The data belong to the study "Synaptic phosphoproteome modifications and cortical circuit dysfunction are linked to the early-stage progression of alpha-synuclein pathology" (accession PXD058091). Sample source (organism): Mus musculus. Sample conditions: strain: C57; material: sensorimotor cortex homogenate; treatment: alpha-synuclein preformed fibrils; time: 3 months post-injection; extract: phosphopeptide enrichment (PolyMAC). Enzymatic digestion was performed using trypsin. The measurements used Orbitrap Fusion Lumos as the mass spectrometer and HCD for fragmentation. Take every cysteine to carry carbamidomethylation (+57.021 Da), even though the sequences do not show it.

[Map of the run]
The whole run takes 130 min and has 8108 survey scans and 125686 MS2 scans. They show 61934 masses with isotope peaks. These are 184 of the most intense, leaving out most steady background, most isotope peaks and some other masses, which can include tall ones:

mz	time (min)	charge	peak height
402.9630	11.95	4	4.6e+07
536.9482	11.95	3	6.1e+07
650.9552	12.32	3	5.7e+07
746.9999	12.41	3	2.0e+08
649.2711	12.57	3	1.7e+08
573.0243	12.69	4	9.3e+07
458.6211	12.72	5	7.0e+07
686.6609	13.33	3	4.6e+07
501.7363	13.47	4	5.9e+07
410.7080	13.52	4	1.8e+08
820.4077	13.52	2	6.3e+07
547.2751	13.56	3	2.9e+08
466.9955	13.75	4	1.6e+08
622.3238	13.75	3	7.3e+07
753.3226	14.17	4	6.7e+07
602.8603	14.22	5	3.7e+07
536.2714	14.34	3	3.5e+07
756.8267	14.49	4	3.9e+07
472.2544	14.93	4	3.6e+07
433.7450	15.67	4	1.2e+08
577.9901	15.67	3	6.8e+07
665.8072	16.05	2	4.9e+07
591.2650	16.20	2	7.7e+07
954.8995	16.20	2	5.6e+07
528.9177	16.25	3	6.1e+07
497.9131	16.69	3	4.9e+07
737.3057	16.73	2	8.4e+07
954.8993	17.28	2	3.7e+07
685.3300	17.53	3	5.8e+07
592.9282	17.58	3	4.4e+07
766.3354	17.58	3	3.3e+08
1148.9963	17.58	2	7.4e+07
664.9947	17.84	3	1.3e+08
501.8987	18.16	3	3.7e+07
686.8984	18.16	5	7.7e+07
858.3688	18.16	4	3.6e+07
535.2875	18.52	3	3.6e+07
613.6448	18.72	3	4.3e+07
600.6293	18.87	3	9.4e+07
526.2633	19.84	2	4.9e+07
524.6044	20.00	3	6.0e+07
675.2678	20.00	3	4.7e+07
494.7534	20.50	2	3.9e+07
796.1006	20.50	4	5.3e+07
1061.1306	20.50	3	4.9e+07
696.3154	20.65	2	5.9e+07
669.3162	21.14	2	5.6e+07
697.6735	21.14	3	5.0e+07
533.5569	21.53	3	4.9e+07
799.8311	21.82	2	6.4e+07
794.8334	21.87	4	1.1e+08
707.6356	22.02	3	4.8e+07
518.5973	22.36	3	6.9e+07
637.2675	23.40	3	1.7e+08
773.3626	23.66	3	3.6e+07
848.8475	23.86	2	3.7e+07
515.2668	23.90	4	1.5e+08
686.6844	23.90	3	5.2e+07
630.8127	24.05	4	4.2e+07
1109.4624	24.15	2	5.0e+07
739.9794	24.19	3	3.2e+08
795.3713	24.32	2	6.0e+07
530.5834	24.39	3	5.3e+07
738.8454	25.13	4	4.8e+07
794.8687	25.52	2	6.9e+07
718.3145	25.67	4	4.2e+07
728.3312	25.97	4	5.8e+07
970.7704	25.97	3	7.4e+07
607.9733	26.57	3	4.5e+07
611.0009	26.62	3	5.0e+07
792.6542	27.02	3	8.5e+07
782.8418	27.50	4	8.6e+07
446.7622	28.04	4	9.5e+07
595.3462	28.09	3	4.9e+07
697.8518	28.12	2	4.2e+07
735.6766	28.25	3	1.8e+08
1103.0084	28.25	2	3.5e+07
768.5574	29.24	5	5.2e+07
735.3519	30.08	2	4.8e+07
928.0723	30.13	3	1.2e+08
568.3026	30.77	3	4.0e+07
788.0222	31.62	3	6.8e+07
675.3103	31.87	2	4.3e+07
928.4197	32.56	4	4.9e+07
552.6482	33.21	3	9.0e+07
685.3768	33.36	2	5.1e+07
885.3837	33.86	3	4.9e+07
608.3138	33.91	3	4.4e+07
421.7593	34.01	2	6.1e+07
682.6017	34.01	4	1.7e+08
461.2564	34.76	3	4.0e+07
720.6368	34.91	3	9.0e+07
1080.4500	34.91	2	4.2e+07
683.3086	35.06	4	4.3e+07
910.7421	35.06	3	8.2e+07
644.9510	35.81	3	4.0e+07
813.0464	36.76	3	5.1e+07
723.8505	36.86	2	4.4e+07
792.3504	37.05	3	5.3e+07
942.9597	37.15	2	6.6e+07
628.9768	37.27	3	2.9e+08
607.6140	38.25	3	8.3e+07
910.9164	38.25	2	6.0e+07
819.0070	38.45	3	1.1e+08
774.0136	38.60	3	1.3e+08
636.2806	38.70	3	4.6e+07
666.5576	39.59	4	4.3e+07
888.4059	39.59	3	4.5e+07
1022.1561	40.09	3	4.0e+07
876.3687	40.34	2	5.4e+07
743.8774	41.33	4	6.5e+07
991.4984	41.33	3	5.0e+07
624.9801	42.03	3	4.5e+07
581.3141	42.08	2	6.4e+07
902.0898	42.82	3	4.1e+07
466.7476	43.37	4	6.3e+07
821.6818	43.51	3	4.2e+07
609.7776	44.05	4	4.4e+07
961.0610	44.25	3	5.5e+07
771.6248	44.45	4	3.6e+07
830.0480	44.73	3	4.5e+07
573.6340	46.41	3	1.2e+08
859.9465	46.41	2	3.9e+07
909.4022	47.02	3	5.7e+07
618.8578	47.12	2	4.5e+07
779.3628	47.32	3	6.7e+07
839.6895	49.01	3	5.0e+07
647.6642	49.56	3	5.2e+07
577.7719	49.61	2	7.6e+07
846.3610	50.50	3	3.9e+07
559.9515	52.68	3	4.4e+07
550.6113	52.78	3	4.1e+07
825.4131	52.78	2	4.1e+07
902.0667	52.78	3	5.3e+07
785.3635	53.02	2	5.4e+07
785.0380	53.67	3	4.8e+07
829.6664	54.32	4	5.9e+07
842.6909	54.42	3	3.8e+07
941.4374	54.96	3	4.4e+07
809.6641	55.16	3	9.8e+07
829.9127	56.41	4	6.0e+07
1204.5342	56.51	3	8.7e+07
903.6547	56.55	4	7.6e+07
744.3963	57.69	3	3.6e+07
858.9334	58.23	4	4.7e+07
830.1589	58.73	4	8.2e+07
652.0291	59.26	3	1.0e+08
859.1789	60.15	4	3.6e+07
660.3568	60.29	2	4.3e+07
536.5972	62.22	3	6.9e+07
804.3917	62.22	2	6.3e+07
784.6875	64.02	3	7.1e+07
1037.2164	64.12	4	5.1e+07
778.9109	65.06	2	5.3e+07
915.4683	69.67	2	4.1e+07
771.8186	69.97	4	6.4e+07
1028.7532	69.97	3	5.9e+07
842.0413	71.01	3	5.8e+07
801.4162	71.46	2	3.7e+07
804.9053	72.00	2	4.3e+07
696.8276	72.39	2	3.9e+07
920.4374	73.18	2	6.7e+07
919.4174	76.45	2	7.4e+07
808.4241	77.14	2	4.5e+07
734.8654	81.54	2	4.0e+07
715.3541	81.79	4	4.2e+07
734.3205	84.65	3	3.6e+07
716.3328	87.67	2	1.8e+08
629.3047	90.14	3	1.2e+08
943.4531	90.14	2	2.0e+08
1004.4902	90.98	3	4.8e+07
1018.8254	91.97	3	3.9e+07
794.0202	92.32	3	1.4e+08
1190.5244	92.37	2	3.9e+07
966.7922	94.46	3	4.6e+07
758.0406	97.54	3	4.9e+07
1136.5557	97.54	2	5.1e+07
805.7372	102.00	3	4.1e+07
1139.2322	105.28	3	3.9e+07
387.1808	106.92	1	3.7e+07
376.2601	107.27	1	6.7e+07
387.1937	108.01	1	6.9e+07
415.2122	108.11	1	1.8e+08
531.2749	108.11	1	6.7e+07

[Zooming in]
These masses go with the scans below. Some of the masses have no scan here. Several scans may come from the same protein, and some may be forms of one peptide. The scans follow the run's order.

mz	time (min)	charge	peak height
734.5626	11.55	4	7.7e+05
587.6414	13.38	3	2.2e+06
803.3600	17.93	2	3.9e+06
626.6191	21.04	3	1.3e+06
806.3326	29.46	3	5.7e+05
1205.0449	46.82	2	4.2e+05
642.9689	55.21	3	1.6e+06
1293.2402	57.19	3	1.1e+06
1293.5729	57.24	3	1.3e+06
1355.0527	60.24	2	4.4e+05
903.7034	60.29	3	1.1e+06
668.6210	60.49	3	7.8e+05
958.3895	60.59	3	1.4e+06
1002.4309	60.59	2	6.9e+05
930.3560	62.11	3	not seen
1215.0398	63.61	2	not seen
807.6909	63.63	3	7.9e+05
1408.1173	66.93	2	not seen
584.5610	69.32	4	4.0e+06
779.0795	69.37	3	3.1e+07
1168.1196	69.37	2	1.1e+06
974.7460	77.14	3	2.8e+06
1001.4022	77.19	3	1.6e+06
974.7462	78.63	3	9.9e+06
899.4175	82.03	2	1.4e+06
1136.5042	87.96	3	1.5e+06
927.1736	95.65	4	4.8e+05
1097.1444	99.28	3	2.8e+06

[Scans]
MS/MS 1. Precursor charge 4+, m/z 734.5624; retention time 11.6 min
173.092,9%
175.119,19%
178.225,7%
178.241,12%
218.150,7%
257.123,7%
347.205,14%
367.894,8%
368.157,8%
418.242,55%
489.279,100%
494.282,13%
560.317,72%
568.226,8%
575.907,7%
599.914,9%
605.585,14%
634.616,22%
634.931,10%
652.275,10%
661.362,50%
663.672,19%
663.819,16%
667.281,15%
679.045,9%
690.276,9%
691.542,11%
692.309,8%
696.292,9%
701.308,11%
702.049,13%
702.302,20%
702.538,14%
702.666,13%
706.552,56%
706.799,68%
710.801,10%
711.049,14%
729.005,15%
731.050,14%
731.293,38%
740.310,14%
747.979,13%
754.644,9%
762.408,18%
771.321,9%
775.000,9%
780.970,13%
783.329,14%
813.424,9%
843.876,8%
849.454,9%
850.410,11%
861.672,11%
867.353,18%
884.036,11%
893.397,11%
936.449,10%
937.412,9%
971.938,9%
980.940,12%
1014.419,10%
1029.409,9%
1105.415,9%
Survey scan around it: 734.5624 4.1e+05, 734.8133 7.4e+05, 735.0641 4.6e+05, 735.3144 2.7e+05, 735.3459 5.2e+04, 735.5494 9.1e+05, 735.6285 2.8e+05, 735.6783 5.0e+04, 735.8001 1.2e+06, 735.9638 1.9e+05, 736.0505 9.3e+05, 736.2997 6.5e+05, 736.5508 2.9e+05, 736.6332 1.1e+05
Fragment ions: none made
Putative peptide: no peptide assigned

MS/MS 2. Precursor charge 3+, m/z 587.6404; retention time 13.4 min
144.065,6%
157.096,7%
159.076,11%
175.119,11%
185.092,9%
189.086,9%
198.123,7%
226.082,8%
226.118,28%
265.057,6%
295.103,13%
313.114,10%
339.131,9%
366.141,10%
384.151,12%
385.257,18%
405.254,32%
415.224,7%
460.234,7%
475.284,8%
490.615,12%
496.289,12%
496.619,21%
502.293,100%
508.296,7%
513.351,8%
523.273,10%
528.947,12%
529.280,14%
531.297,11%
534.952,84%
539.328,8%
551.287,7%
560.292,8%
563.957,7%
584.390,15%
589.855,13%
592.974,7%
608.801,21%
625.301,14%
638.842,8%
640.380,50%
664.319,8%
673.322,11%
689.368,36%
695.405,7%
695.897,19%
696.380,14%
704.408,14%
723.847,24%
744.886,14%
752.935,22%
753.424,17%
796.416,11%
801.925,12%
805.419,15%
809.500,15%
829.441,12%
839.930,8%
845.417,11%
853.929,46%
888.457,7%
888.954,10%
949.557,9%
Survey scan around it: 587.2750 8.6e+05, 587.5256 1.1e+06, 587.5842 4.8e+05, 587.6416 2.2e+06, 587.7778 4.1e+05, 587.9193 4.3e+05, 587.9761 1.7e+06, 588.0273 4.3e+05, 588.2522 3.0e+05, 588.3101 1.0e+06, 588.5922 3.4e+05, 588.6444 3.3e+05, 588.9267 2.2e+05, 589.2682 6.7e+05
Fragment ions:
  175.119 y1 +R
  385.257 y3 +PL
  513.351 y4 +K
  584.390 y5 +A
  809.500 y7 +PQ
  405.254 y7^2
  638.842 y11^2
  689.368 y12^2 +T
  801.925 y14^2 +PQ
  534.952 y14^3
  159.076 b2 +AS
  949.557 y9-98
  475.284 y9-98^2
  539.328 y10-98^2
  589.855 y11-98^2
  640.380 y12-98^2
  704.408 y13-98^2
  744.886 y13-17^2
  752.935 y14-98^2
Putative peptide: ASPQTTKAS[Phospho]PQAKPLR
Posterior probability: 0.99
Other possibilities: none

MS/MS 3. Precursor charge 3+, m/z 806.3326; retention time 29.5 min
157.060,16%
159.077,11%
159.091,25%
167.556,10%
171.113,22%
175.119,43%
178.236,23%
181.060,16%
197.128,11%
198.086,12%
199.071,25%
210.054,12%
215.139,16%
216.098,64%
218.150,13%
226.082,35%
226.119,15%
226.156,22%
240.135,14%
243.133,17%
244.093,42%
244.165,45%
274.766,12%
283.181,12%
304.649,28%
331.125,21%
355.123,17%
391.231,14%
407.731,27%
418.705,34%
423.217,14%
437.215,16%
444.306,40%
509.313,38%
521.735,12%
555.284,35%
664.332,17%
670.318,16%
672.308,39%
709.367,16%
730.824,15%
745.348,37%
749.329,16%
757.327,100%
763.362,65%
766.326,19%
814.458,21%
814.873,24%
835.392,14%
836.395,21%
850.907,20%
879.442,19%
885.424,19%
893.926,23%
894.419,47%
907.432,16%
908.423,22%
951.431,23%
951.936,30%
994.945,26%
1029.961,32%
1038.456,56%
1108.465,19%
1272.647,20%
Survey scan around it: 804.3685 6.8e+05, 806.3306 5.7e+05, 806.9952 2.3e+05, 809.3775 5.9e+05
Fragment ions:
  175.119 y1 +R
  444.306 y3 +IR
  814.458 y7
  407.731 y7^2
  244.093 b2 +NE
  331.125 b3 +S
  672.308 y12-98^2
  814.873 y15-98^2
  951.431 y18-98^2
  994.945 y19-98^2
  1038.456 y20-98^2
  226.082 b2-18
  216.098 a2
  951.936 y18-98^2 iso1
Putative peptide: NESSDSALGDSES[Phospho]EDTGPDIRR
Posterior probability: 0.45
Other possibilities: NESSDSALGDS[Phospho]ESEDTGPDIRR [0.40]
These differ only in where the modification sits.

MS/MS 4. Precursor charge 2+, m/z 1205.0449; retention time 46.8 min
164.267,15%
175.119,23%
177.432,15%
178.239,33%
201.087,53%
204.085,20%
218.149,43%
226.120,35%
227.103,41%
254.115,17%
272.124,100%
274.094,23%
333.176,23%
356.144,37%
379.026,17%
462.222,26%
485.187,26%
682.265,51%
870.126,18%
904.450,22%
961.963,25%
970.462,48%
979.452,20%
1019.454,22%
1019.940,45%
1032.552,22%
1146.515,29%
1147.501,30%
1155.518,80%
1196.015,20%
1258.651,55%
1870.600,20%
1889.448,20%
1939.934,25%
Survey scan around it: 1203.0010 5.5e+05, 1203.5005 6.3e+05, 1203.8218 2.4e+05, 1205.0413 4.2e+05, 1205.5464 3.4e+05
Fragment ions:
  218.149 y2 +AK
  333.176 y3 +D
  462.222 y4 +E
  1032.552 y9
  1258.651 y11 +PE
  1019.454 y18^2
  201.087 b2 +EA
  272.124 b3 +A
  970.462 y18-98^2
  254.115 b3-18
  1196.015 precursor-17^2
  227.103 internal PE
  356.144 internal PEE
  485.187 internal PEEE
Putative peptide: EAAVPEEEGGT[Phospho]PEKEISIEDAK with an M+1 precursor
Posterior probability: 0.90
Other possibilities: none

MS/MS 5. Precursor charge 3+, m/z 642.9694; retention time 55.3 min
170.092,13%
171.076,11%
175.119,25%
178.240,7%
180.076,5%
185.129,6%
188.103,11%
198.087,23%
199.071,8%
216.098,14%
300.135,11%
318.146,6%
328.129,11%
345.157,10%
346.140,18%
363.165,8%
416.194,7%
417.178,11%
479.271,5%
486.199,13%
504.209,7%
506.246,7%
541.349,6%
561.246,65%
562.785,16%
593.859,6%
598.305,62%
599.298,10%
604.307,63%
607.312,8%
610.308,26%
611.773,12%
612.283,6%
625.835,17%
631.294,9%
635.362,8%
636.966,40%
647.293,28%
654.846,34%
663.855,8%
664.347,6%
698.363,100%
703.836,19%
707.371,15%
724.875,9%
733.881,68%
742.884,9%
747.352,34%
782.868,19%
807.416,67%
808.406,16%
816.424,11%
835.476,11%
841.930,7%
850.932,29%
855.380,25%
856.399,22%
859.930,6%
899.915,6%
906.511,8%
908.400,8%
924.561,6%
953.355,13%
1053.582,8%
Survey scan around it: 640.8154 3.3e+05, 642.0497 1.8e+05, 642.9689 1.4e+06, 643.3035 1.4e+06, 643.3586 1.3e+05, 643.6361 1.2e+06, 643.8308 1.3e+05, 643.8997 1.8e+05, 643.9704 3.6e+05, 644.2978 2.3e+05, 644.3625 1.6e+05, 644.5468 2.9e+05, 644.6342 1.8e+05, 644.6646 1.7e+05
Fragment ions:
  175.119 y1 +R
  561.246 y4 +PCE
  953.355 y7 +PQS[Phospho]
  611.773 y9^2 +LR
  647.293 y10^2 +A
  703.836 y11^2 +L
  747.352 y12^2 +S
  782.868 y13^2 +A
  856.399 y14^2 +F
  899.915 y15^2 +S
  216.098 b2 +QS
  363.165 b3 +F
  855.380 y7-98
  506.246 y8-98^2
  562.785 y9-98^2
  598.305 y10-98^2
  654.846 y11-98^2
  698.363 y12-98^2
  733.881 y13-98^2
  807.416 y14-98^2
  850.932 y15-98^2
  198.087 b2-18
  199.071 b2-17
  345.157 b3-18
  346.140 b3-17
  416.194 b4-18
  417.178 b4-17
  504.209 b5-17
  1053.582 b10-18
  188.103 a2
  610.308 precursor-98^3
  636.966 precursor-18^3
  185.129 internal LA
Putative peptide: QSFASLALRPQS[Phospho]PCER
Posterior probability: 0.99
Other possibilities: none

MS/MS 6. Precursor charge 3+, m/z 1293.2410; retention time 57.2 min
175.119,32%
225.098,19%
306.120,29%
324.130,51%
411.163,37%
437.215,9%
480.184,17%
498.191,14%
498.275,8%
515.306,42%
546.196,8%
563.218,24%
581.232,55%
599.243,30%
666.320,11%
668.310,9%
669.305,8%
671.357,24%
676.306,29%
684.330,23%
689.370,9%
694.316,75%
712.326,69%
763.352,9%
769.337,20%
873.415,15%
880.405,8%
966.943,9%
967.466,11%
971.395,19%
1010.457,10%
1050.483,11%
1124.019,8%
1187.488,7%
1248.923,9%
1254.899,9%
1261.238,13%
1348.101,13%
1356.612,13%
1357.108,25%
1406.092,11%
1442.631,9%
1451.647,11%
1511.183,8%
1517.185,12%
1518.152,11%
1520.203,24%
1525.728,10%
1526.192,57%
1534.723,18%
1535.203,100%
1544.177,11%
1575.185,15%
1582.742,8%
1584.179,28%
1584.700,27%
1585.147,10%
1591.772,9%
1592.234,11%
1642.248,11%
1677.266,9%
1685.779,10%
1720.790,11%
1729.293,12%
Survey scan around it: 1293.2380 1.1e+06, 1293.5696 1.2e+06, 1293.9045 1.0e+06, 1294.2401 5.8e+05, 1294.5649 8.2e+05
Fragment ions:
  175.119 y1 +R
  515.306 y4 +PSR
  769.337 y6 +SS[Phospho]
  971.395 y8 +SD
  324.130 b3 +GEH
  411.163 b4 +S
  498.191 b5 +S
  599.243 b6 +T
  712.326 b7 +L
  1124.019 b23^2
  498.275 y4-17
  671.357 y6-98
  873.415 y8-98
  437.215 y8-98^2
  1356.612 y26-98^2
  1575.185 y30-17^2
  306.120 b3-18
  480.184 b5-18
  581.232 b6-18
  694.316 b7-18
  1050.483 b11-18
  684.330 a7
  225.098 internal HS
  1357.108 y26-98^2 iso1
Putative peptide: GEHSSTLPASTPSYTSGTSPTSLSSLEEDSDSS[Phospho]PSRR
Posterior probability: 0.80
Other possibilities: GEHSSTLPASTPSYTSGTSPTSLSSLEEDSDS[Phospho]SPSRR [0.05]
These differ only in where the modification sits.

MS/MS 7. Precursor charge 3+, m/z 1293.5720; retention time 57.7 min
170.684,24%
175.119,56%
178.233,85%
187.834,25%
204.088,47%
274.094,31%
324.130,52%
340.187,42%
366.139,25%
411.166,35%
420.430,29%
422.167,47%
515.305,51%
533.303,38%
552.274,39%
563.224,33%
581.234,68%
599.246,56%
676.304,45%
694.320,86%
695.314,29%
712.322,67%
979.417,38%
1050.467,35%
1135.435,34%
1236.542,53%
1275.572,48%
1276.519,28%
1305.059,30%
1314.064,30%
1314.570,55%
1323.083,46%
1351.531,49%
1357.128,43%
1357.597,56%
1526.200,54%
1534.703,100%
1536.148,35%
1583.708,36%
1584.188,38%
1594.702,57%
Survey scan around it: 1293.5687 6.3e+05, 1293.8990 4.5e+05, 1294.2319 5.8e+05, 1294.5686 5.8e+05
Fragment ions:
  175.119 y1 +R
  515.305 y4 +PSR
  1583.708 y30^2
  324.130 b3 +GEH
  411.166 b4 +S
  599.246 b6 +ST
  712.322 b7 +L
  1305.059 y24-17^2
  1534.703 y30-98^2
  581.234 b6-18
  694.320 b7-18
  1050.467 b11-18
Putative peptide: GEHSSTLPASTPSYTSGTSPTSLSSLEEDSDSS[Phospho]PSRR with an M+1 precursor
Posterior probability: 0.25
Other possibilities: none

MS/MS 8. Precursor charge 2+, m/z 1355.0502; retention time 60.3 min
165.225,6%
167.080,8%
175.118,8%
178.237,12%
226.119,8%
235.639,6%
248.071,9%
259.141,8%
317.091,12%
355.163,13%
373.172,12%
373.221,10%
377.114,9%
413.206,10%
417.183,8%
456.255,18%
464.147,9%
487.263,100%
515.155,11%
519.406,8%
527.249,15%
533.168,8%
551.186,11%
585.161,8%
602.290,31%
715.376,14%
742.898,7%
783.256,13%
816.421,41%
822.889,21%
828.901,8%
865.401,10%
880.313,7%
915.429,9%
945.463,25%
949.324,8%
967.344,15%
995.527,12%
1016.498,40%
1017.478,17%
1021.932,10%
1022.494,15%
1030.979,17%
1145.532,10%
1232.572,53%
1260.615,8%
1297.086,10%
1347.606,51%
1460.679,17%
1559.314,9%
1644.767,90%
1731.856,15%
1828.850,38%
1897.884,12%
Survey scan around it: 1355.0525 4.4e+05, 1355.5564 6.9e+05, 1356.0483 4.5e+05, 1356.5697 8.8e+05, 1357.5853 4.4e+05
Fragment ions:
  175.118 y1 +R
  373.221 y3 +PT
  487.263 y5 +GG
  602.290 y6 +D
  715.376 y7 +L
  816.421 y8 +T
  945.463 y9 +E
  1016.498 y10 +A
  1145.532 y11 +E
  1232.572 y12 +S
  1347.606 y13 +D
  1460.679 y14 +L
  1644.767 y16 +PS
  822.889 y16^2
  1828.850 y18 +PS
  259.141 y2-17
  1897.884 y19-98
  1030.979 y20-98^2
  317.091 b3-18
  533.168 b5-18
  783.256 b7-98
  880.313 b8-98
  967.344 b9-98
  248.071 internal SC
  377.114 internal CSE
  413.206 internal PSLD
  464.147 internal SCSE
  515.155 internal YS[Phospho]PS
Putative peptide: SSCSEYS[Phospho]PSPSLDSEAETLDGGPTR
Posterior probability: 0.95
Other possibilities: none

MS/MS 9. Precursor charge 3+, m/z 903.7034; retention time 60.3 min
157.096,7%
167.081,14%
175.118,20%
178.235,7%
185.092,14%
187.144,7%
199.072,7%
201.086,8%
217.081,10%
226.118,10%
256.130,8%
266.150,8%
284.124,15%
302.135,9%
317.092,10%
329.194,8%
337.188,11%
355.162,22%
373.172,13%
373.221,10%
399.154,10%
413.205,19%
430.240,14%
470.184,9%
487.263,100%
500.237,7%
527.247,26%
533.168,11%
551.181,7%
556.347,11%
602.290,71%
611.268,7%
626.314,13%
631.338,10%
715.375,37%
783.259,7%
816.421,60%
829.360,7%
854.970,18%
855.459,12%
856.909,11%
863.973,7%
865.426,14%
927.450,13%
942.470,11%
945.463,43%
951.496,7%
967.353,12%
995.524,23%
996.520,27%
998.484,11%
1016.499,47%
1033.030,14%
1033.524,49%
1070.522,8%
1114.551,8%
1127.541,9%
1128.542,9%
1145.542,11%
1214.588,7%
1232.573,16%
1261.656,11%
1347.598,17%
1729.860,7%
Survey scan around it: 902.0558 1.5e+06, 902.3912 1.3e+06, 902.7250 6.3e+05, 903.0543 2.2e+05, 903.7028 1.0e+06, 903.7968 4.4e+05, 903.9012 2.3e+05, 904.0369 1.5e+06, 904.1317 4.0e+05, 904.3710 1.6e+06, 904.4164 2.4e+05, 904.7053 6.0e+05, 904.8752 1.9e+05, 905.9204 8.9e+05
Fragment ions:
  175.118 y1 +R
  373.221 y3 +PT
  430.240 y4 +G
  487.263 y5 +G
  602.290 y6 +D
  715.375 y7 +L
  816.421 y8 +T
  945.463 y9 +E
  1016.499 y10 +A
  1145.542 y11 +E
  1232.573 y12 +S
  1347.598 y13 +D
  551.181 b5
  927.450 y9-18
  998.484 y10-18
  500.237 y10-17^2
  1127.541 y11-18
  317.092 b3-18
  533.168 b5-18
  783.259 b7-98
  967.353 b9-98
  157.096 internal PS-28
  167.081 internal PS-18
  185.092 internal PS
  199.072 internal SE-18
  201.086 internal EA
  217.081 internal SE
  256.130 internal GPT
  284.124 internal AET-18
  302.135 internal AET
  413.205 internal PSLD
  1128.542 y11-18 iso1
Putative peptide: SSCSEYS[Phospho]PSPSLDSEAETLDGGPTR
Posterior probability: 0.50
Other possibilities: SSCSEYSPSPS[Phospho]LDSEAETLDGGPTR [0.30]; SSCSEYSPS[Phospho]PSLDSEAETLDGGPTR [0.15]
These differ only in where the modification sits.

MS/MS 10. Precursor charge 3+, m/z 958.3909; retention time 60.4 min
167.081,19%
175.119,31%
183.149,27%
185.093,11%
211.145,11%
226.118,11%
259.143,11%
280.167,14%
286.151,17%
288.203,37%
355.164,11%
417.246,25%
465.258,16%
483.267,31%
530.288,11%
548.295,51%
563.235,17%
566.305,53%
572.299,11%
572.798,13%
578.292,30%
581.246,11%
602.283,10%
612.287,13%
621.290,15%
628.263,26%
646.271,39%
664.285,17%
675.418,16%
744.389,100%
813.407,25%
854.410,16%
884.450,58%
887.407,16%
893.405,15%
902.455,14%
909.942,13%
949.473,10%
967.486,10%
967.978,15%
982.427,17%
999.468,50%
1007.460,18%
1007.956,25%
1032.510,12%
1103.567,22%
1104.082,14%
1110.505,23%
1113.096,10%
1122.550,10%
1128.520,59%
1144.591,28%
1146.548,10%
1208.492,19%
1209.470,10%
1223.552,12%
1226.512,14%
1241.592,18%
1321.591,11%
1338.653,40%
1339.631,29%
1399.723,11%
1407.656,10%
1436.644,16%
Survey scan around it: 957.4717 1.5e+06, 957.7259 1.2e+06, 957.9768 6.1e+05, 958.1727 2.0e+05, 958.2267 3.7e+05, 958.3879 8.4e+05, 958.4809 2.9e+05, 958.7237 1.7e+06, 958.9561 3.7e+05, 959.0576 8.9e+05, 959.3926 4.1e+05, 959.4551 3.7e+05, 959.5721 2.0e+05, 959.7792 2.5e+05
Fragment ions:
  175.119 y1 +R
  288.203 y2 +L
  417.246 y3 +E
  744.389 y6 +PTE
  982.427 y8 +AS[Phospho]
  1436.644 y12
  286.151 b2 +ER
  581.246 b4 +S[Phospho]K
  813.407 y7-98
  884.450 y8-98
  999.468 y9-98
  1128.520 y10-98
  1208.492 y10-18
  1209.470 y10-17
  1241.592 y11-98
  1338.653 y12-98
  1007.460 y18-98^2
  483.267 b4-98
  563.235 b4-18
  664.285 b5-98
  167.081 internal PS-18
  183.149 internal PI-28
  185.093 internal PS
  211.145 internal PI
  1007.956 y18-98^2 iso1
Putative peptide: ERS[Phospho]KT[Phospho]PPSNLS[Phospho]PIEDAS[Phospho]PTEELR
Posterior probability: 0.90
Other possibilities: ERS[Phospho]KTPPS[Phospho]NLS[Phospho]PIEDAS[Phospho]PTEELR [0.05]
These differ only in where the modification sits.

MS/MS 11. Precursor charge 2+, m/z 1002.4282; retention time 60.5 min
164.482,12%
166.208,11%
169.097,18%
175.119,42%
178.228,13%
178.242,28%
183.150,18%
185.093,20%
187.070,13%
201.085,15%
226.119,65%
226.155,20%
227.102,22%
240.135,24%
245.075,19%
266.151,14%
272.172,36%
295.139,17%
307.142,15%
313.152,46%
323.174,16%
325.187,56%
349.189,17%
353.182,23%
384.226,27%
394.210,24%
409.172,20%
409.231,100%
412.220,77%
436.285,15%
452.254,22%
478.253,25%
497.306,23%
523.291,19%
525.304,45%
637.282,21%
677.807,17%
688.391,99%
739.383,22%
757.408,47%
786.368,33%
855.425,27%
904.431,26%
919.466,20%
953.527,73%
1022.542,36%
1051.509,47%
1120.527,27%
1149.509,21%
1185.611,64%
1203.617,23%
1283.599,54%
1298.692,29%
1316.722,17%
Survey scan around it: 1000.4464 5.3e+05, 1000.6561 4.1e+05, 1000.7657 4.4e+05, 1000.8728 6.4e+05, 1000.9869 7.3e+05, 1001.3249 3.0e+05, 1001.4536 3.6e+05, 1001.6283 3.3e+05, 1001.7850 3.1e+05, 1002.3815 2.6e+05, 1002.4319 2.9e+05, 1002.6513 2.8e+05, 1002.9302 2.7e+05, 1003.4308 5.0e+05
Fragment ions:
  175.119 y1 +R
  409.231 y3 +PH
  786.368 y6 +PLS[Phospho]
  185.093 b2 +SP
  313.152 b3 +Q
  412.220 b4 +V
  525.304 b5 +L
  478.253 y4-98
  688.391 y6-98
  1051.509 y9-98
  295.139 b3-18
  394.210 b4-18
  384.226 a4
  497.306 a5
  226.119 internal PQ
  325.187 internal PQV
Putative peptide: SPQVLYS[Phospho]PVS[Phospho]PLS[Phospho]PHR
Posterior probability: 0.95
Other possibilities: SPQVLY[Phospho]SPVS[Phospho]PLS[Phospho]PHR [0.05]
These differ only in where the modification sits.

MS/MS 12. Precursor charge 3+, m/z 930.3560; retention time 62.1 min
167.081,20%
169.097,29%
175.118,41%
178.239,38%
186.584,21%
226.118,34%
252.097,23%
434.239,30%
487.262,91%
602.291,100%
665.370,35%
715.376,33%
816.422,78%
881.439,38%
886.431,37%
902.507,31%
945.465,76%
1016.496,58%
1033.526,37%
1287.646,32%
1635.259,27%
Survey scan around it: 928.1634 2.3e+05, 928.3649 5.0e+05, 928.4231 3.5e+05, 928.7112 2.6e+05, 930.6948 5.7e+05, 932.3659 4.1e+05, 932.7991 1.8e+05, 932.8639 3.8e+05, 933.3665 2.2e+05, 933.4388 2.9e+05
Fragment ions:
  175.118 y1 +R
  487.262 y5
  602.291 y6 +D
  715.376 y7 +L
  816.422 y8 +T
  945.465 y9 +E
  1016.496 y10 +A
Putative peptide: SSCSEYS[Phospho]PS[Phospho]PSLDSEAETLDGGPTR
Posterior probability: 0.15
Other possibilities: SSCSEYS[Phospho]PSPS[Phospho]LDSEAETLDGGPTR [0.05]; S[Phospho]SCSEYS[Phospho]PSPSLDSEAETLDGGPTR [0.05]; SSCS[Phospho]EYS[Phospho]PSPSLDSEAETLDGGPTR [0.05]
These differ only in where the modification sits.

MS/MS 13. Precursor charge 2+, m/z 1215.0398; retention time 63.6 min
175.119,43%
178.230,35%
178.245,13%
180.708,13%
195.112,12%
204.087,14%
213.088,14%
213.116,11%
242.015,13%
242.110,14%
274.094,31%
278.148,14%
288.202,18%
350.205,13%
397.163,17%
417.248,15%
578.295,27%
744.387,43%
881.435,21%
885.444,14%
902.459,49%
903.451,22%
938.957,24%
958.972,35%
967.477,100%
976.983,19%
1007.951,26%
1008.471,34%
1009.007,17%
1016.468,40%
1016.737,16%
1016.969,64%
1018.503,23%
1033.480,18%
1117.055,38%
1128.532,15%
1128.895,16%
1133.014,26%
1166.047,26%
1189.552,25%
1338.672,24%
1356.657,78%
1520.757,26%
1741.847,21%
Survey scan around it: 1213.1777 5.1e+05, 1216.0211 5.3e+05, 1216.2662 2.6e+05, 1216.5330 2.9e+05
Fragment ions:
  175.119 y1 +R
  288.202 y2 +L
  417.248 y3 +E
  744.387 y6 +PTE
  902.459 y8 +AS
  1356.657 y12
  1016.468 y18^2
  1128.532 y10-18
  967.477 y18-98^2
  1007.951 y18-17^2
  1016.969 y18^2 iso1
Putative peptide: S[Phospho]KTPPSNLS[Phospho]PIEDASPTEELR with an M+1 precursor
Posterior probability: 0.60
Other possibilities: SKT[Phospho]PPSNLS[Phospho]PIEDASPTEELR with an M+1 precursor [0.25]; S[Phospho]KTPPS[Phospho]NLSPIEDASPTEELR with an M+1 precursor [0.05]
These differ only in where the modification sits.

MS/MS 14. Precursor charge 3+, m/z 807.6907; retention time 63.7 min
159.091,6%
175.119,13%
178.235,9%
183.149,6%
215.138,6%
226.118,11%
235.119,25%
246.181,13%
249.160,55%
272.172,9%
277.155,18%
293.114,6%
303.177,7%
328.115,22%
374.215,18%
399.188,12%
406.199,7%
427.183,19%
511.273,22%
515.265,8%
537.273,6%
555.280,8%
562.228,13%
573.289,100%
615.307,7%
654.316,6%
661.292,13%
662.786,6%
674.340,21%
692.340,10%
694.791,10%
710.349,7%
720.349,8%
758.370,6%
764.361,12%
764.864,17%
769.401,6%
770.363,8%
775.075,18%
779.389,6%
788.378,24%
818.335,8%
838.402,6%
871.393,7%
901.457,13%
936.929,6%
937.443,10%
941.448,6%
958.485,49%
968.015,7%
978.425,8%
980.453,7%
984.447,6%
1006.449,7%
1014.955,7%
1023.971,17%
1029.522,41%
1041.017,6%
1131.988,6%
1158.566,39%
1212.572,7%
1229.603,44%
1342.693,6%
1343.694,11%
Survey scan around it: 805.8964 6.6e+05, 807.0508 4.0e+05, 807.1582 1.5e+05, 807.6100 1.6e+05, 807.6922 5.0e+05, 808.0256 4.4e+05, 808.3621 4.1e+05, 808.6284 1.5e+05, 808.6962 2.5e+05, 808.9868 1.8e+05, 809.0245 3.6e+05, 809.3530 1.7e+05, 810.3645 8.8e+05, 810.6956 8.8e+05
Fragment ions:
  175.119 y1 +R
  303.177 y2 +Q
  374.215 y3 +A
  511.273 y4 +H
  674.340 y5 +Y
  788.378 y6 +N
  901.457 y7 +L
  958.485 y8 +G
  1029.522 y9 +A
  515.265 y9^2
  1158.566 y10 +E
  1229.603 y11 +A
  615.307 y11^2
  1342.693 y12 +L
  779.389 y14^2 +TN
  277.155 b2 +LY
  1212.572 y11-17
  720.349 y13-17^2
  936.929 y17-98^2
  980.453 y18-98^2
  1023.971 y19-98^2
  249.160 a2
Putative peptide: LYSSMS[Phospho]DTNLAEAGLNYHAQR
Posterior probability: 0.65
Other possibilities: LYSS[Phospho]MSDTNLAEAGLNYHAQR [0.25]
These differ only in where the modification sits.

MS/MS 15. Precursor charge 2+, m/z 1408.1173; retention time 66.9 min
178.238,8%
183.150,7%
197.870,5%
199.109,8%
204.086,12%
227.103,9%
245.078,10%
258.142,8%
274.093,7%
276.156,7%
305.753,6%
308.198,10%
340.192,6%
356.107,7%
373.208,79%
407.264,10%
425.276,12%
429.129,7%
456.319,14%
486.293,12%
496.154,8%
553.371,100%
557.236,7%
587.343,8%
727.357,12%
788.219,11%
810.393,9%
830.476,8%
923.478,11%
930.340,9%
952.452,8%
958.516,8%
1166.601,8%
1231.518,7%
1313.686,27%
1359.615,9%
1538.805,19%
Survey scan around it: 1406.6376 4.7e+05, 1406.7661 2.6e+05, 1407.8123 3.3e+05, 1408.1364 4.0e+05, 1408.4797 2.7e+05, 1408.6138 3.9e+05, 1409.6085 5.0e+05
Fragment ions:
  276.156 y2 +EK
  373.208 y3 +P
  486.293 y4 +I
  587.343 y5 +T
  1313.686 y12
  1538.805 y14 +PQ
  258.142 y2-18
  425.276 internal ITIP
Putative peptide: QSSMDS[Phospho]EGNFNPQPVDTSNITIPEK
Posterior probability: 0.35
Other possibilities: QS[Phospho]SMDSEGNFNPQPVDTSNITIPEK [0.30]; QSS[Phospho]MDSEGNFNPQPVDTSNITIPEK [0.30]
These differ only in where the modification sits.

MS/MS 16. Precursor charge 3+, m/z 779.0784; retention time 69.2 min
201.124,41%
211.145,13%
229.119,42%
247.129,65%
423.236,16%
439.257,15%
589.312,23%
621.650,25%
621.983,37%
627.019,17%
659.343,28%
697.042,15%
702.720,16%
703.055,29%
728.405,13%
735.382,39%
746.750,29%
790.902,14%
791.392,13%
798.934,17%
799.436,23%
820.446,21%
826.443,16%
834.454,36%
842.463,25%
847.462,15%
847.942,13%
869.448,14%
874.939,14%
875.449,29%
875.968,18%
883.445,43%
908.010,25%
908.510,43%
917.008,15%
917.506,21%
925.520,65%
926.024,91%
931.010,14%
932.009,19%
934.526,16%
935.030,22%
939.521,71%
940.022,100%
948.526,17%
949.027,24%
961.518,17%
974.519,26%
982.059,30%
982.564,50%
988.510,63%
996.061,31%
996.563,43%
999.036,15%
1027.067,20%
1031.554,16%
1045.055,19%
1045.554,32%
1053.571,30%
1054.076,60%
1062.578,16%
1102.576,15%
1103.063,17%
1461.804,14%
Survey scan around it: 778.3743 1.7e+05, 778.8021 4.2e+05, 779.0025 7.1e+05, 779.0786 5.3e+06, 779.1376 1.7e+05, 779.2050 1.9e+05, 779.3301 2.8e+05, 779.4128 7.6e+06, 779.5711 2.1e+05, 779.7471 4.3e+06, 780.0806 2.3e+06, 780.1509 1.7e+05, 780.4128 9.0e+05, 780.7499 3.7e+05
Fragment ions:
  247.129 y2 +DL
  908.010 y17^2
  883.445 b17^2
  988.510 b19^2 +PL
  1045.055 b20^2 +L
  1102.576 b21^2 +D
  229.119 y2-18
  423.236 b5-98
  798.934 b16-98^2
  834.454 b17-98^2
  874.939 b17-17^2
  939.521 b19-98^2
  996.061 b20-98^2
  1053.571 b21-98^2
  439.257 internal PLLD
  799.436 b16-98^2 iso1
  908.510 y17^2 iso1
  940.022 b19-98^2 iso1
  996.563 b20-98^2 iso1
  1045.554 b20^2 iso1
  1054.076 b21-98^2 iso1
Putative peptide: KGPAS[Phospho]PTRPAAPRPTEAPLLDL
Posterior probability: 0.90
Other possibilities: none

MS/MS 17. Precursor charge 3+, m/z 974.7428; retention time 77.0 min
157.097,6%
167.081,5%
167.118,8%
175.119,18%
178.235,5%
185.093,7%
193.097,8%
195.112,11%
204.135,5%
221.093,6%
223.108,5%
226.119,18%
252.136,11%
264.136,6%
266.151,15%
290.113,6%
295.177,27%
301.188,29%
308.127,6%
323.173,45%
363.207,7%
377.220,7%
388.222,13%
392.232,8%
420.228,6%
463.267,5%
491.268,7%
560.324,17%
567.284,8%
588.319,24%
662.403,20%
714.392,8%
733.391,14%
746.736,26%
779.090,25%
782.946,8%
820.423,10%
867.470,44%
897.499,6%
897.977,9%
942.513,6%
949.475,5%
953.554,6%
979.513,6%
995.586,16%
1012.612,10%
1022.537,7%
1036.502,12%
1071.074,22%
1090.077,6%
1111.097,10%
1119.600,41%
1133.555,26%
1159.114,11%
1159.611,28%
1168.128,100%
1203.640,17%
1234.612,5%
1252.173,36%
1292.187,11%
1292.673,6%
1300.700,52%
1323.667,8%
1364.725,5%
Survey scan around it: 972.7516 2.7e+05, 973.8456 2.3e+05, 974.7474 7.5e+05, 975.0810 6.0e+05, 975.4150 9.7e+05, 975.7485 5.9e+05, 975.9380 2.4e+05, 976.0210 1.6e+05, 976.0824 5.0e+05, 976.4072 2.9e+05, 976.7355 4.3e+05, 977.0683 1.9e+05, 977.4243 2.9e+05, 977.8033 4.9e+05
Fragment ions:
  204.135 y2 +GK
  301.188 y3 +P
  388.222 y4 +S
  733.391 y7 +PTF
  820.423 y8 +S
  949.475 y9 +E
  1036.502 y10 +S
  1133.555 y11 +P
  567.284 y11^2
  1234.612 y12 +T
  221.093 b2 +GY
  308.127 b3 +S
  290.113 b3-18
  193.097 a2
Putative peptide: GYSYFTGSS[Phospho]PPLS[Phospho]PSTPSESPTFSPGK
Posterior probability: 0.30
Other possibilities: GYSYFTGS[Phospho]SPPLS[Phospho]PSTPSESPTFSPGK [0.10]; GYSYFT[Phospho]GSSPPLS[Phospho]PSTPSESPTFSPGK [0.10]; GYSYFT[Phospho]GSS[Phospho]PPLSPSTPSESPTFSPGK [0.05]
These differ only in where the modification sits.

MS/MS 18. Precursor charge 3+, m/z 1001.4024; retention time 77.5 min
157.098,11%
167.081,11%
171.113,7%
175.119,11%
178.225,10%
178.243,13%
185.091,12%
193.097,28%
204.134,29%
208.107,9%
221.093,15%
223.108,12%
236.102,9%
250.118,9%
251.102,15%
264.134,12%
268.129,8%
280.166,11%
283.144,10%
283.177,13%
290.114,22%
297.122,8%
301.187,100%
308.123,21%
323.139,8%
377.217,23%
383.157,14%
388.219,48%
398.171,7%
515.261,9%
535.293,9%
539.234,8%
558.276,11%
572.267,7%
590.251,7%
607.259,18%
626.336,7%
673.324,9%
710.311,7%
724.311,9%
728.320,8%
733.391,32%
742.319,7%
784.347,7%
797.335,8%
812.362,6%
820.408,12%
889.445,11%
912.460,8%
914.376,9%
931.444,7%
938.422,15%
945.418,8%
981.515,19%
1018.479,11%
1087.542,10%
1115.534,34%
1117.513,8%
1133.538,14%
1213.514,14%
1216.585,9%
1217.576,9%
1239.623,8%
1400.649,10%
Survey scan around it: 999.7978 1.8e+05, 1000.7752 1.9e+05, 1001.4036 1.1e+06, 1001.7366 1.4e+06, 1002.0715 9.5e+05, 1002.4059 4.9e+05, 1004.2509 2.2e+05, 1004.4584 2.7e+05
Fragment ions:
  204.134 y2 +GK
  301.187 y3 +P
  388.219 y4 +S
  535.293 y5 +F
  733.391 y7 +PT
  820.408 y8 +S
  1213.514 y11 +PS[Phospho]E
  607.259 y11^2
  221.093 b2 +GY
  308.123 b3 +S
  283.177 y3-18
  931.444 y9-18
  1018.479 y10-98
  1115.534 y11-98
  558.276 y11-98^2
  1216.585 y12-98
  784.347 y15-98^2
  290.114 b3-18
  193.097 a2
  157.098 internal SP-28
  167.081 internal SP-18
  185.091 internal SP
  223.108 internal YS-28
  251.102 internal YS
  398.171 internal SYF
Putative peptide: GYSYFTGS[Phospho]SPPLS[Phospho]PSTPS[Phospho]ESPTFSPGK
Posterior probability: 0.35
Other possibilities: GYSYFT[Phospho]GSSPPLS[Phospho]PSTPS[Phospho]ESPTFSPGK [0.30]; GYSYFTGS[Phospho]S[Phospho]PPLSPSTPS[Phospho]ESPTFSPGK [0.15]; GYSYFT[Phospho]GSS[Phospho]PPLSPSTPS[Phospho]ESPTFSPGK [0.10]
These differ only in where the modification sits.

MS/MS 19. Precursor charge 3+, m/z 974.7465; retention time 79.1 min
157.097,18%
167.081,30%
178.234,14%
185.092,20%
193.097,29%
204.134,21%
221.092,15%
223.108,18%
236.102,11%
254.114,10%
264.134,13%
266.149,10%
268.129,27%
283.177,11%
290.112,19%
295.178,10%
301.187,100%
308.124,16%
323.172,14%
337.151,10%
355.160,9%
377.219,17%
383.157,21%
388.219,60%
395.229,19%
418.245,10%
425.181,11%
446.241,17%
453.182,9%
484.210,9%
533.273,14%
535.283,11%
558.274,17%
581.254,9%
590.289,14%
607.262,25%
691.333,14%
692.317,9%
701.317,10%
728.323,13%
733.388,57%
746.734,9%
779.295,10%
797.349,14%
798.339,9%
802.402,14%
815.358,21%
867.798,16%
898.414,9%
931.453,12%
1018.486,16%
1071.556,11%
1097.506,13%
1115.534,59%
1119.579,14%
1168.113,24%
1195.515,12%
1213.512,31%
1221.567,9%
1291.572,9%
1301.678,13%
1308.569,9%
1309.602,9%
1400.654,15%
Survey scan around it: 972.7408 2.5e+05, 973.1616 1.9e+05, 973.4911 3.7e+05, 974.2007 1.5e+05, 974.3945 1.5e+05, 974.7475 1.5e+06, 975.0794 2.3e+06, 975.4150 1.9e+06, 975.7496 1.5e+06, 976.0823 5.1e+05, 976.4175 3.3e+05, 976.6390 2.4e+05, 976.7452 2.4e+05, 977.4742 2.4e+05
Fragment ions:
  204.134 y2 +GK
  301.187 y3 +P
  388.219 y4 +S
  535.283 y5 +F
  733.388 y7 +PT
  1213.512 y11
  607.262 y11^2
  898.414 y17^2
  221.092 b2 +GY
  308.124 b3 +S
  283.177 y3-18
  802.402 y8-98
  931.453 y9-98
  1018.486 y10-98
  1115.534 y11-98
  1195.515 y11-18
  558.274 y11-98^2
  290.112 b3-18
  453.182 b4-18
  193.097 a2
  157.097 internal SP-28
  167.081 internal SP-18
  185.092 internal SP
  395.229 internal PPLS
Putative peptide: GYSYFTGSS[Phospho]PPLSPSTPSES[Phospho]PTFSPGK
Posterior probability: 0.50
Other possibilities: GYSYFTGSSPPLS[Phospho]PSTPSES[Phospho]PTFSPGK [0.20]; GYSYFTGS[Phospho]SPPLSPSTPSES[Phospho]PTFSPGK [0.15]; GYSYFT[Phospho]GSSPPLSPSTPSES[Phospho]PTFSPGK [0.10]
These differ only in where the modification sits.

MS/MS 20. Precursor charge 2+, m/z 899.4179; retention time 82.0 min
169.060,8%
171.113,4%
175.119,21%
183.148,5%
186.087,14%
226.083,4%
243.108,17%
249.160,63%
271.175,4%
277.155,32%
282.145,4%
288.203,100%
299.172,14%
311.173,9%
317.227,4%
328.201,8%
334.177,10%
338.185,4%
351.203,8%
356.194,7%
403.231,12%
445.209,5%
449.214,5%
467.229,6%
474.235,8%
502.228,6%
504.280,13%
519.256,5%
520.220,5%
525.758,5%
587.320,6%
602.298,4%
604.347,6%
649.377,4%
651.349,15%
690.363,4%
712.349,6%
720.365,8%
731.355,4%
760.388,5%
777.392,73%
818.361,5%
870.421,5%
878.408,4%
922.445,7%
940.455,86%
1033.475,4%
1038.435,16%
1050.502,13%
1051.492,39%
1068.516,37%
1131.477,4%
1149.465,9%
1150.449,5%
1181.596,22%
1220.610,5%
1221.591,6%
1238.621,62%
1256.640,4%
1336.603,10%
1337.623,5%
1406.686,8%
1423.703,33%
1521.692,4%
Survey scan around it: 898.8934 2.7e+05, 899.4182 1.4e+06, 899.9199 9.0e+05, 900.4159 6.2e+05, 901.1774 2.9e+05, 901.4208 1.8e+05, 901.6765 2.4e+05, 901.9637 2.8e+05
Fragment ions:
  175.119 y1 +R
  288.203 y2 +L
  403.231 y3 +D
  504.280 y4 +T
  651.349 y5 +F
  1038.435 y8 +YGS[Phospho]
  1336.603 y11 +GLQ
  1521.692 y13 +GQ
  277.155 b2 +YL
  334.177 b3 +G
  519.256 b5 +QG
  760.388 b7 +LQ
  271.175 y2-17
  720.365 y6-98
  777.392 y7-98
  940.455 y8-98
  1068.516 y9-98
  1149.465 y9-17
  1181.596 y10-98
  1238.621 y11-98
  1423.703 y13-98
  712.349 y13-98^2
  445.209 b4-17
  502.228 b5-17
  249.160 a2
  171.113 internal LG
  186.087 internal GQ
  243.108 internal GQG
  299.172 internal LGQ
  356.194 internal LGQG
Putative peptide: YLGQGLQYGS[Phospho]FTDLR
Posterior probability: 0.99
Other possibilities: none

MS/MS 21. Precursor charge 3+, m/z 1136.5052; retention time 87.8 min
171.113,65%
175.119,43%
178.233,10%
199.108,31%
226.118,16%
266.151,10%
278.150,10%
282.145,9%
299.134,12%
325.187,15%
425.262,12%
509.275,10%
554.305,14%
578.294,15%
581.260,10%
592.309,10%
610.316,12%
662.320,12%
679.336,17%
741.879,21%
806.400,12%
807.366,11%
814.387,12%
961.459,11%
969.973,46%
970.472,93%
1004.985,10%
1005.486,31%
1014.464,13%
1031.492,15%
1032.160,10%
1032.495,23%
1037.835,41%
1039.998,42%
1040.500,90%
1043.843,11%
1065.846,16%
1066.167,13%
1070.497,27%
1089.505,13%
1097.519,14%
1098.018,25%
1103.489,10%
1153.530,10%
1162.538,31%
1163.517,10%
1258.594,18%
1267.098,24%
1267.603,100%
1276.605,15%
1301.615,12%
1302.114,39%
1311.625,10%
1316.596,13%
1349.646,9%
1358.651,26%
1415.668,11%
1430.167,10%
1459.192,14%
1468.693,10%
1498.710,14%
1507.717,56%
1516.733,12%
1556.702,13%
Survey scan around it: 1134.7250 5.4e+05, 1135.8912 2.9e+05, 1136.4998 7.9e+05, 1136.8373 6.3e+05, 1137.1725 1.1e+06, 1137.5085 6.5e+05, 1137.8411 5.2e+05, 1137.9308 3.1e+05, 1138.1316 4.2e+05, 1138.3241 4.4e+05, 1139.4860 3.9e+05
Fragment ions:
  175.119 y1 +R
  425.262 y3 +LH
  554.305 y4 +E
  814.387 y6 +ME
  1014.464 y8 +AE
  741.879 y12^2
  806.400 y13^2 +E
  969.973 y16^2 +PTE
  199.108 b2 +TP
  610.316 b6
  961.459 y16-17^2
  1039.998 y18-98^2
  1097.519 y19-98^2
  1267.098 y22-98^2
  278.150 b3-18
  592.309 b6-18
  679.336 b7-98
  171.113 a2
  282.145 internal PPS
  299.134 internal PSN
  509.275 internal PPSNL
  970.472 y16^2 iso1
  1040.500 y18-98^2 iso1
  1098.018 y19-98^2 iso1
Putative peptide: TPPSNLS[Phospho]PIEDAS[Phospho]PTEELRQAAEMEELHR
Posterior probability: 0.85
Other possibilities: none

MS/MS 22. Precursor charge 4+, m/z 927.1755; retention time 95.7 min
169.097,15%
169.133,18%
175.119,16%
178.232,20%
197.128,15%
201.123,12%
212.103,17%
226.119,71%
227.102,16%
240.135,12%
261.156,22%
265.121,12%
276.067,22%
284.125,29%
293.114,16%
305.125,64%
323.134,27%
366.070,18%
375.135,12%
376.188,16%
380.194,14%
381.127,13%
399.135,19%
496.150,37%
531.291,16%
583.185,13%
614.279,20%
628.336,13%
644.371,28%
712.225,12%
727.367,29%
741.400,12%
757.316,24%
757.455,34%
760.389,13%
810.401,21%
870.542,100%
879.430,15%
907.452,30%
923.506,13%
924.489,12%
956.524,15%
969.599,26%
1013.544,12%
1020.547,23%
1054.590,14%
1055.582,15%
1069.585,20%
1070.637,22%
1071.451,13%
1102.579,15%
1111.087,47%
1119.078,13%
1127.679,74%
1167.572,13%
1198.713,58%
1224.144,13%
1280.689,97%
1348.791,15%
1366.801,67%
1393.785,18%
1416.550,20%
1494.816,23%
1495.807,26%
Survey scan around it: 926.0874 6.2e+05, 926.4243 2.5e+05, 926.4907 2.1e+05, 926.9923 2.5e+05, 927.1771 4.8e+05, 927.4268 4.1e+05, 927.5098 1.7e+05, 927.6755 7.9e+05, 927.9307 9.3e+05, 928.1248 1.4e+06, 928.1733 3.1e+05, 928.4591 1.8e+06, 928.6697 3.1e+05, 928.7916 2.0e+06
Fragment ions:
  261.156 y2 +NK
  1054.590 y8
  1280.689 y10 +PE
  1393.785 y11 +I
  1494.816 y12 +T
  1111.087 y19^2
  366.070 b3 +[Gln->pyro-Glu]-QS[Phospho]S
  1102.579 y19-17^2
  399.135 b4-98
  1495.807 y12 iso1
Putative peptide: [Gln->pyro-Glu]-QS[Phospho]SMDSEGNFNPQPVDTSNITIPEKLEYFINK
Posterior probability: 0.50
Other possibilities: [Gln->pyro-Glu]-QSS[Phospho]MDSEGNFNPQPVDTSNITIPEKLEYFINK [0.35]
These differ only in where the modification sits.
Likely interfering peptide: DCVGPEVENACANPAAGTVILLENLR/3 at m/z 928.12, with y1 175.119, b2 276.067, b3 375.135, y4 531.291, y5 644.371, b7 757.316, y6 757.455, y7 870.542, y10 1127.679, y11 1198.713, y13 1366.801, b13 1416.550

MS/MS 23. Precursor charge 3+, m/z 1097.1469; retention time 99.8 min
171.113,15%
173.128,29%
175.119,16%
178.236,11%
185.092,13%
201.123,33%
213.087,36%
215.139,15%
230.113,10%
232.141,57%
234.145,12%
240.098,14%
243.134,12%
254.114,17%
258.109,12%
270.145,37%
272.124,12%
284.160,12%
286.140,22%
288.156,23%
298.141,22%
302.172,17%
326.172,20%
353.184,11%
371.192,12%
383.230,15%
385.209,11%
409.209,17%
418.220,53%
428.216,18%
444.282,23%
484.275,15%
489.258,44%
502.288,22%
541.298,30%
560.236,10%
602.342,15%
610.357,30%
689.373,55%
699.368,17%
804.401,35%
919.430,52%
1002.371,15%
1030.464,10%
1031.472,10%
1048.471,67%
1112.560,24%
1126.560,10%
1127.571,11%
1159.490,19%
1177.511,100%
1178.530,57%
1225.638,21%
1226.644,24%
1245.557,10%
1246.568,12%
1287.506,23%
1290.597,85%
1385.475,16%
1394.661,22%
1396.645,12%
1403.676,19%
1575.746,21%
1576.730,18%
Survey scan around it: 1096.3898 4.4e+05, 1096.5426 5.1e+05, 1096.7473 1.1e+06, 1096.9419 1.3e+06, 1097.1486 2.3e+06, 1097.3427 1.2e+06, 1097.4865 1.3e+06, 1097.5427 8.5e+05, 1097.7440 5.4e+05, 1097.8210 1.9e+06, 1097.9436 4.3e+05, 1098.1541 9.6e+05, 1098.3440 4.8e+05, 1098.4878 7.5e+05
Fragment ions:
  175.119 y1 +R
  232.141 y2 +G
  418.220 y3 +W
  489.258 y4 +A
  602.342 y5 +L
  689.373 y6 +S
  804.401 y7 +D
  919.430 y8 +D
  1048.471 y9 +E
  1177.511 y10 +E
  1290.597 y11 +L
  1403.676 y12 +I
  1031.472 y18^2
  201.123 b2 +SL
  288.156 b3 +S
  502.288 b5 +IT
  1030.464 y9-18
  270.145 b3-18
  383.230 b4-18
  484.275 b5-18
  1245.557 b12-98
  173.128 a2
  171.113 internal LG
  215.139 internal IT
  243.134 internal EL
  284.160 internal SIT-18
  286.140 internal LGD
  298.141 internal PEA
  302.172 internal SIT
  560.236 internal PEAFD
  1246.568 b12-98 iso1
Putative peptide: SLSITPEAFDS[Phospho]DEELGDILEEDDSLAWGR
Posterior probability: 0.70
Other possibilities: SLSIT[Phospho]PEAFDSDEELGDILEEDDSLAWGR [0.25]
These differ only in where the modification sits.

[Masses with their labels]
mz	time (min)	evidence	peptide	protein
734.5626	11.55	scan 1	unlabelled	-
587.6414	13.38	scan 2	ASPQTTKAS[Phospho]PQAKPLR	Bsn
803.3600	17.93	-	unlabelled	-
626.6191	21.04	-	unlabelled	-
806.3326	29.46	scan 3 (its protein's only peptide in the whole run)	NESSDSALGDSES[Phospho]EDTGPDIRR (site uncertain)	Fnip1 (rests on one peptide)
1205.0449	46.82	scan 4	EAAVPEEEGGT[Phospho]PEKEISIEDAK with an M+1 precursor	Ryr2
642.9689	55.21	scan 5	QSFASLALRPQS[Phospho]PCER	Ank3
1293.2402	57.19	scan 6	GEHSSTLPASTPSYTSGTSPTSLSSLEEDSDSS[Phospho]PSRR (site uncertain)	Bsn
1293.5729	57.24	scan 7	GEHSSTLPASTPSYTSGTSPTSLSSLEEDSDSS[Phospho]PSRR with an M+1 precursor (only a guess)	Bsn, if the peptide is right
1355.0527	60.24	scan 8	SSCSEYS[Phospho]PSPSLDSEAETLDGGPTR	Bsn
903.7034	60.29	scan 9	SSCSEYS[Phospho]PSPSLDSEAETLDGGPTR (site uncertain)	Bsn
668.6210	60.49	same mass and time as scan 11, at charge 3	SPQVLYS[Phospho]PVS[Phospho]PLS[Phospho]PHR (site uncertain)	Bsn
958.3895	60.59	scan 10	ERS[Phospho]KT[Phospho]PPSNLS[Phospho]PIEDAS[Phospho]PTEELR (site uncertain)	Bsn
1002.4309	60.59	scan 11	SPQVLYS[Phospho]PVS[Phospho]PLS[Phospho]PHR (site uncertain)	Bsn
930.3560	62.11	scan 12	SSCSEYS[Phospho]PS[Phospho]PSLDSEAETLDGGPTR (only a guess)	Bsn, if the peptide is right
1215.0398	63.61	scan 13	S[Phospho]KTPPSNLS[Phospho]PIEDASPTEELR with an M+1 precursor (site uncertain)	Bsn
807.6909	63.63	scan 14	LYSSMS[Phospho]DTNLAEAGLNYHAQR (site uncertain)	Bsn
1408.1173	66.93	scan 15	QSSMDS[Phospho]EGNFNPQPVDTSNITIPEK (site uncertain)	Ryr2
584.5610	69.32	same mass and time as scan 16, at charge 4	KGPAS[Phospho]PTRPAAPRPTEAPLLDL	Dnm1
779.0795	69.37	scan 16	KGPAS[Phospho]PTRPAAPRPTEAPLLDL	Dnm1
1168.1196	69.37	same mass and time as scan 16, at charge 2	KGPAS[Phospho]PTRPAAPRPTEAPLLDL	Dnm1
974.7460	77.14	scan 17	GYSYFTGSS[Phospho]PPLS[Phospho]PSTPSESPTFSPGK (only a guess)	Bsn, if the peptide is right
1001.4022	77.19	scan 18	GYSYFTGS[Phospho]SPPLS[Phospho]PSTPS[Phospho]ESPTFSPGK (site uncertain)	Bsn
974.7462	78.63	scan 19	GYSYFTGSS[Phospho]PPLSPSTPSES[Phospho]PTFSPGK (site uncertain)	Bsn
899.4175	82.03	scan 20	YLGQGLQYGS[Phospho]FTDLR	Bsn
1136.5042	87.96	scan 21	TPPSNLS[Phospho]PIEDAS[Phospho]PTEELRQAAEMEELHR	Bsn (or a close relative)
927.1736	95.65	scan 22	[Gln->pyro-Glu]-QS[Phospho]SMDSEGNFNPQPVDTSNITIPEKLEYFINK (site uncertain)	Ryr2
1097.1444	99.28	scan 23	SLSITPEAFDS[Phospho]DEELGDILEEDDSLAWGR (site uncertain)	Bsn

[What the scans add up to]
- Scans 2, 6, 8, 9, 10, 11, 13, 14, 18, 19, 20, 21 and 23: 11 peptides of Protein bassoon (Bsn, O88737). These scans cover residues 592-607, 779-807, 987-1023, 1098-1155, 1474-1500, 1985-2005, 2037-2051 and 2799-2814 of its 3942 residues. 1 of the peptides could also come from a close relative. Scans 7, 12 and 17 may belong here too.
- Scans 4, 15 and 22: 3 peptides of Ryanodine receptor 2 (Ryr2, E9Q401). These scans cover residues 1854-1875 and 2691-2722 of its 4966 residues.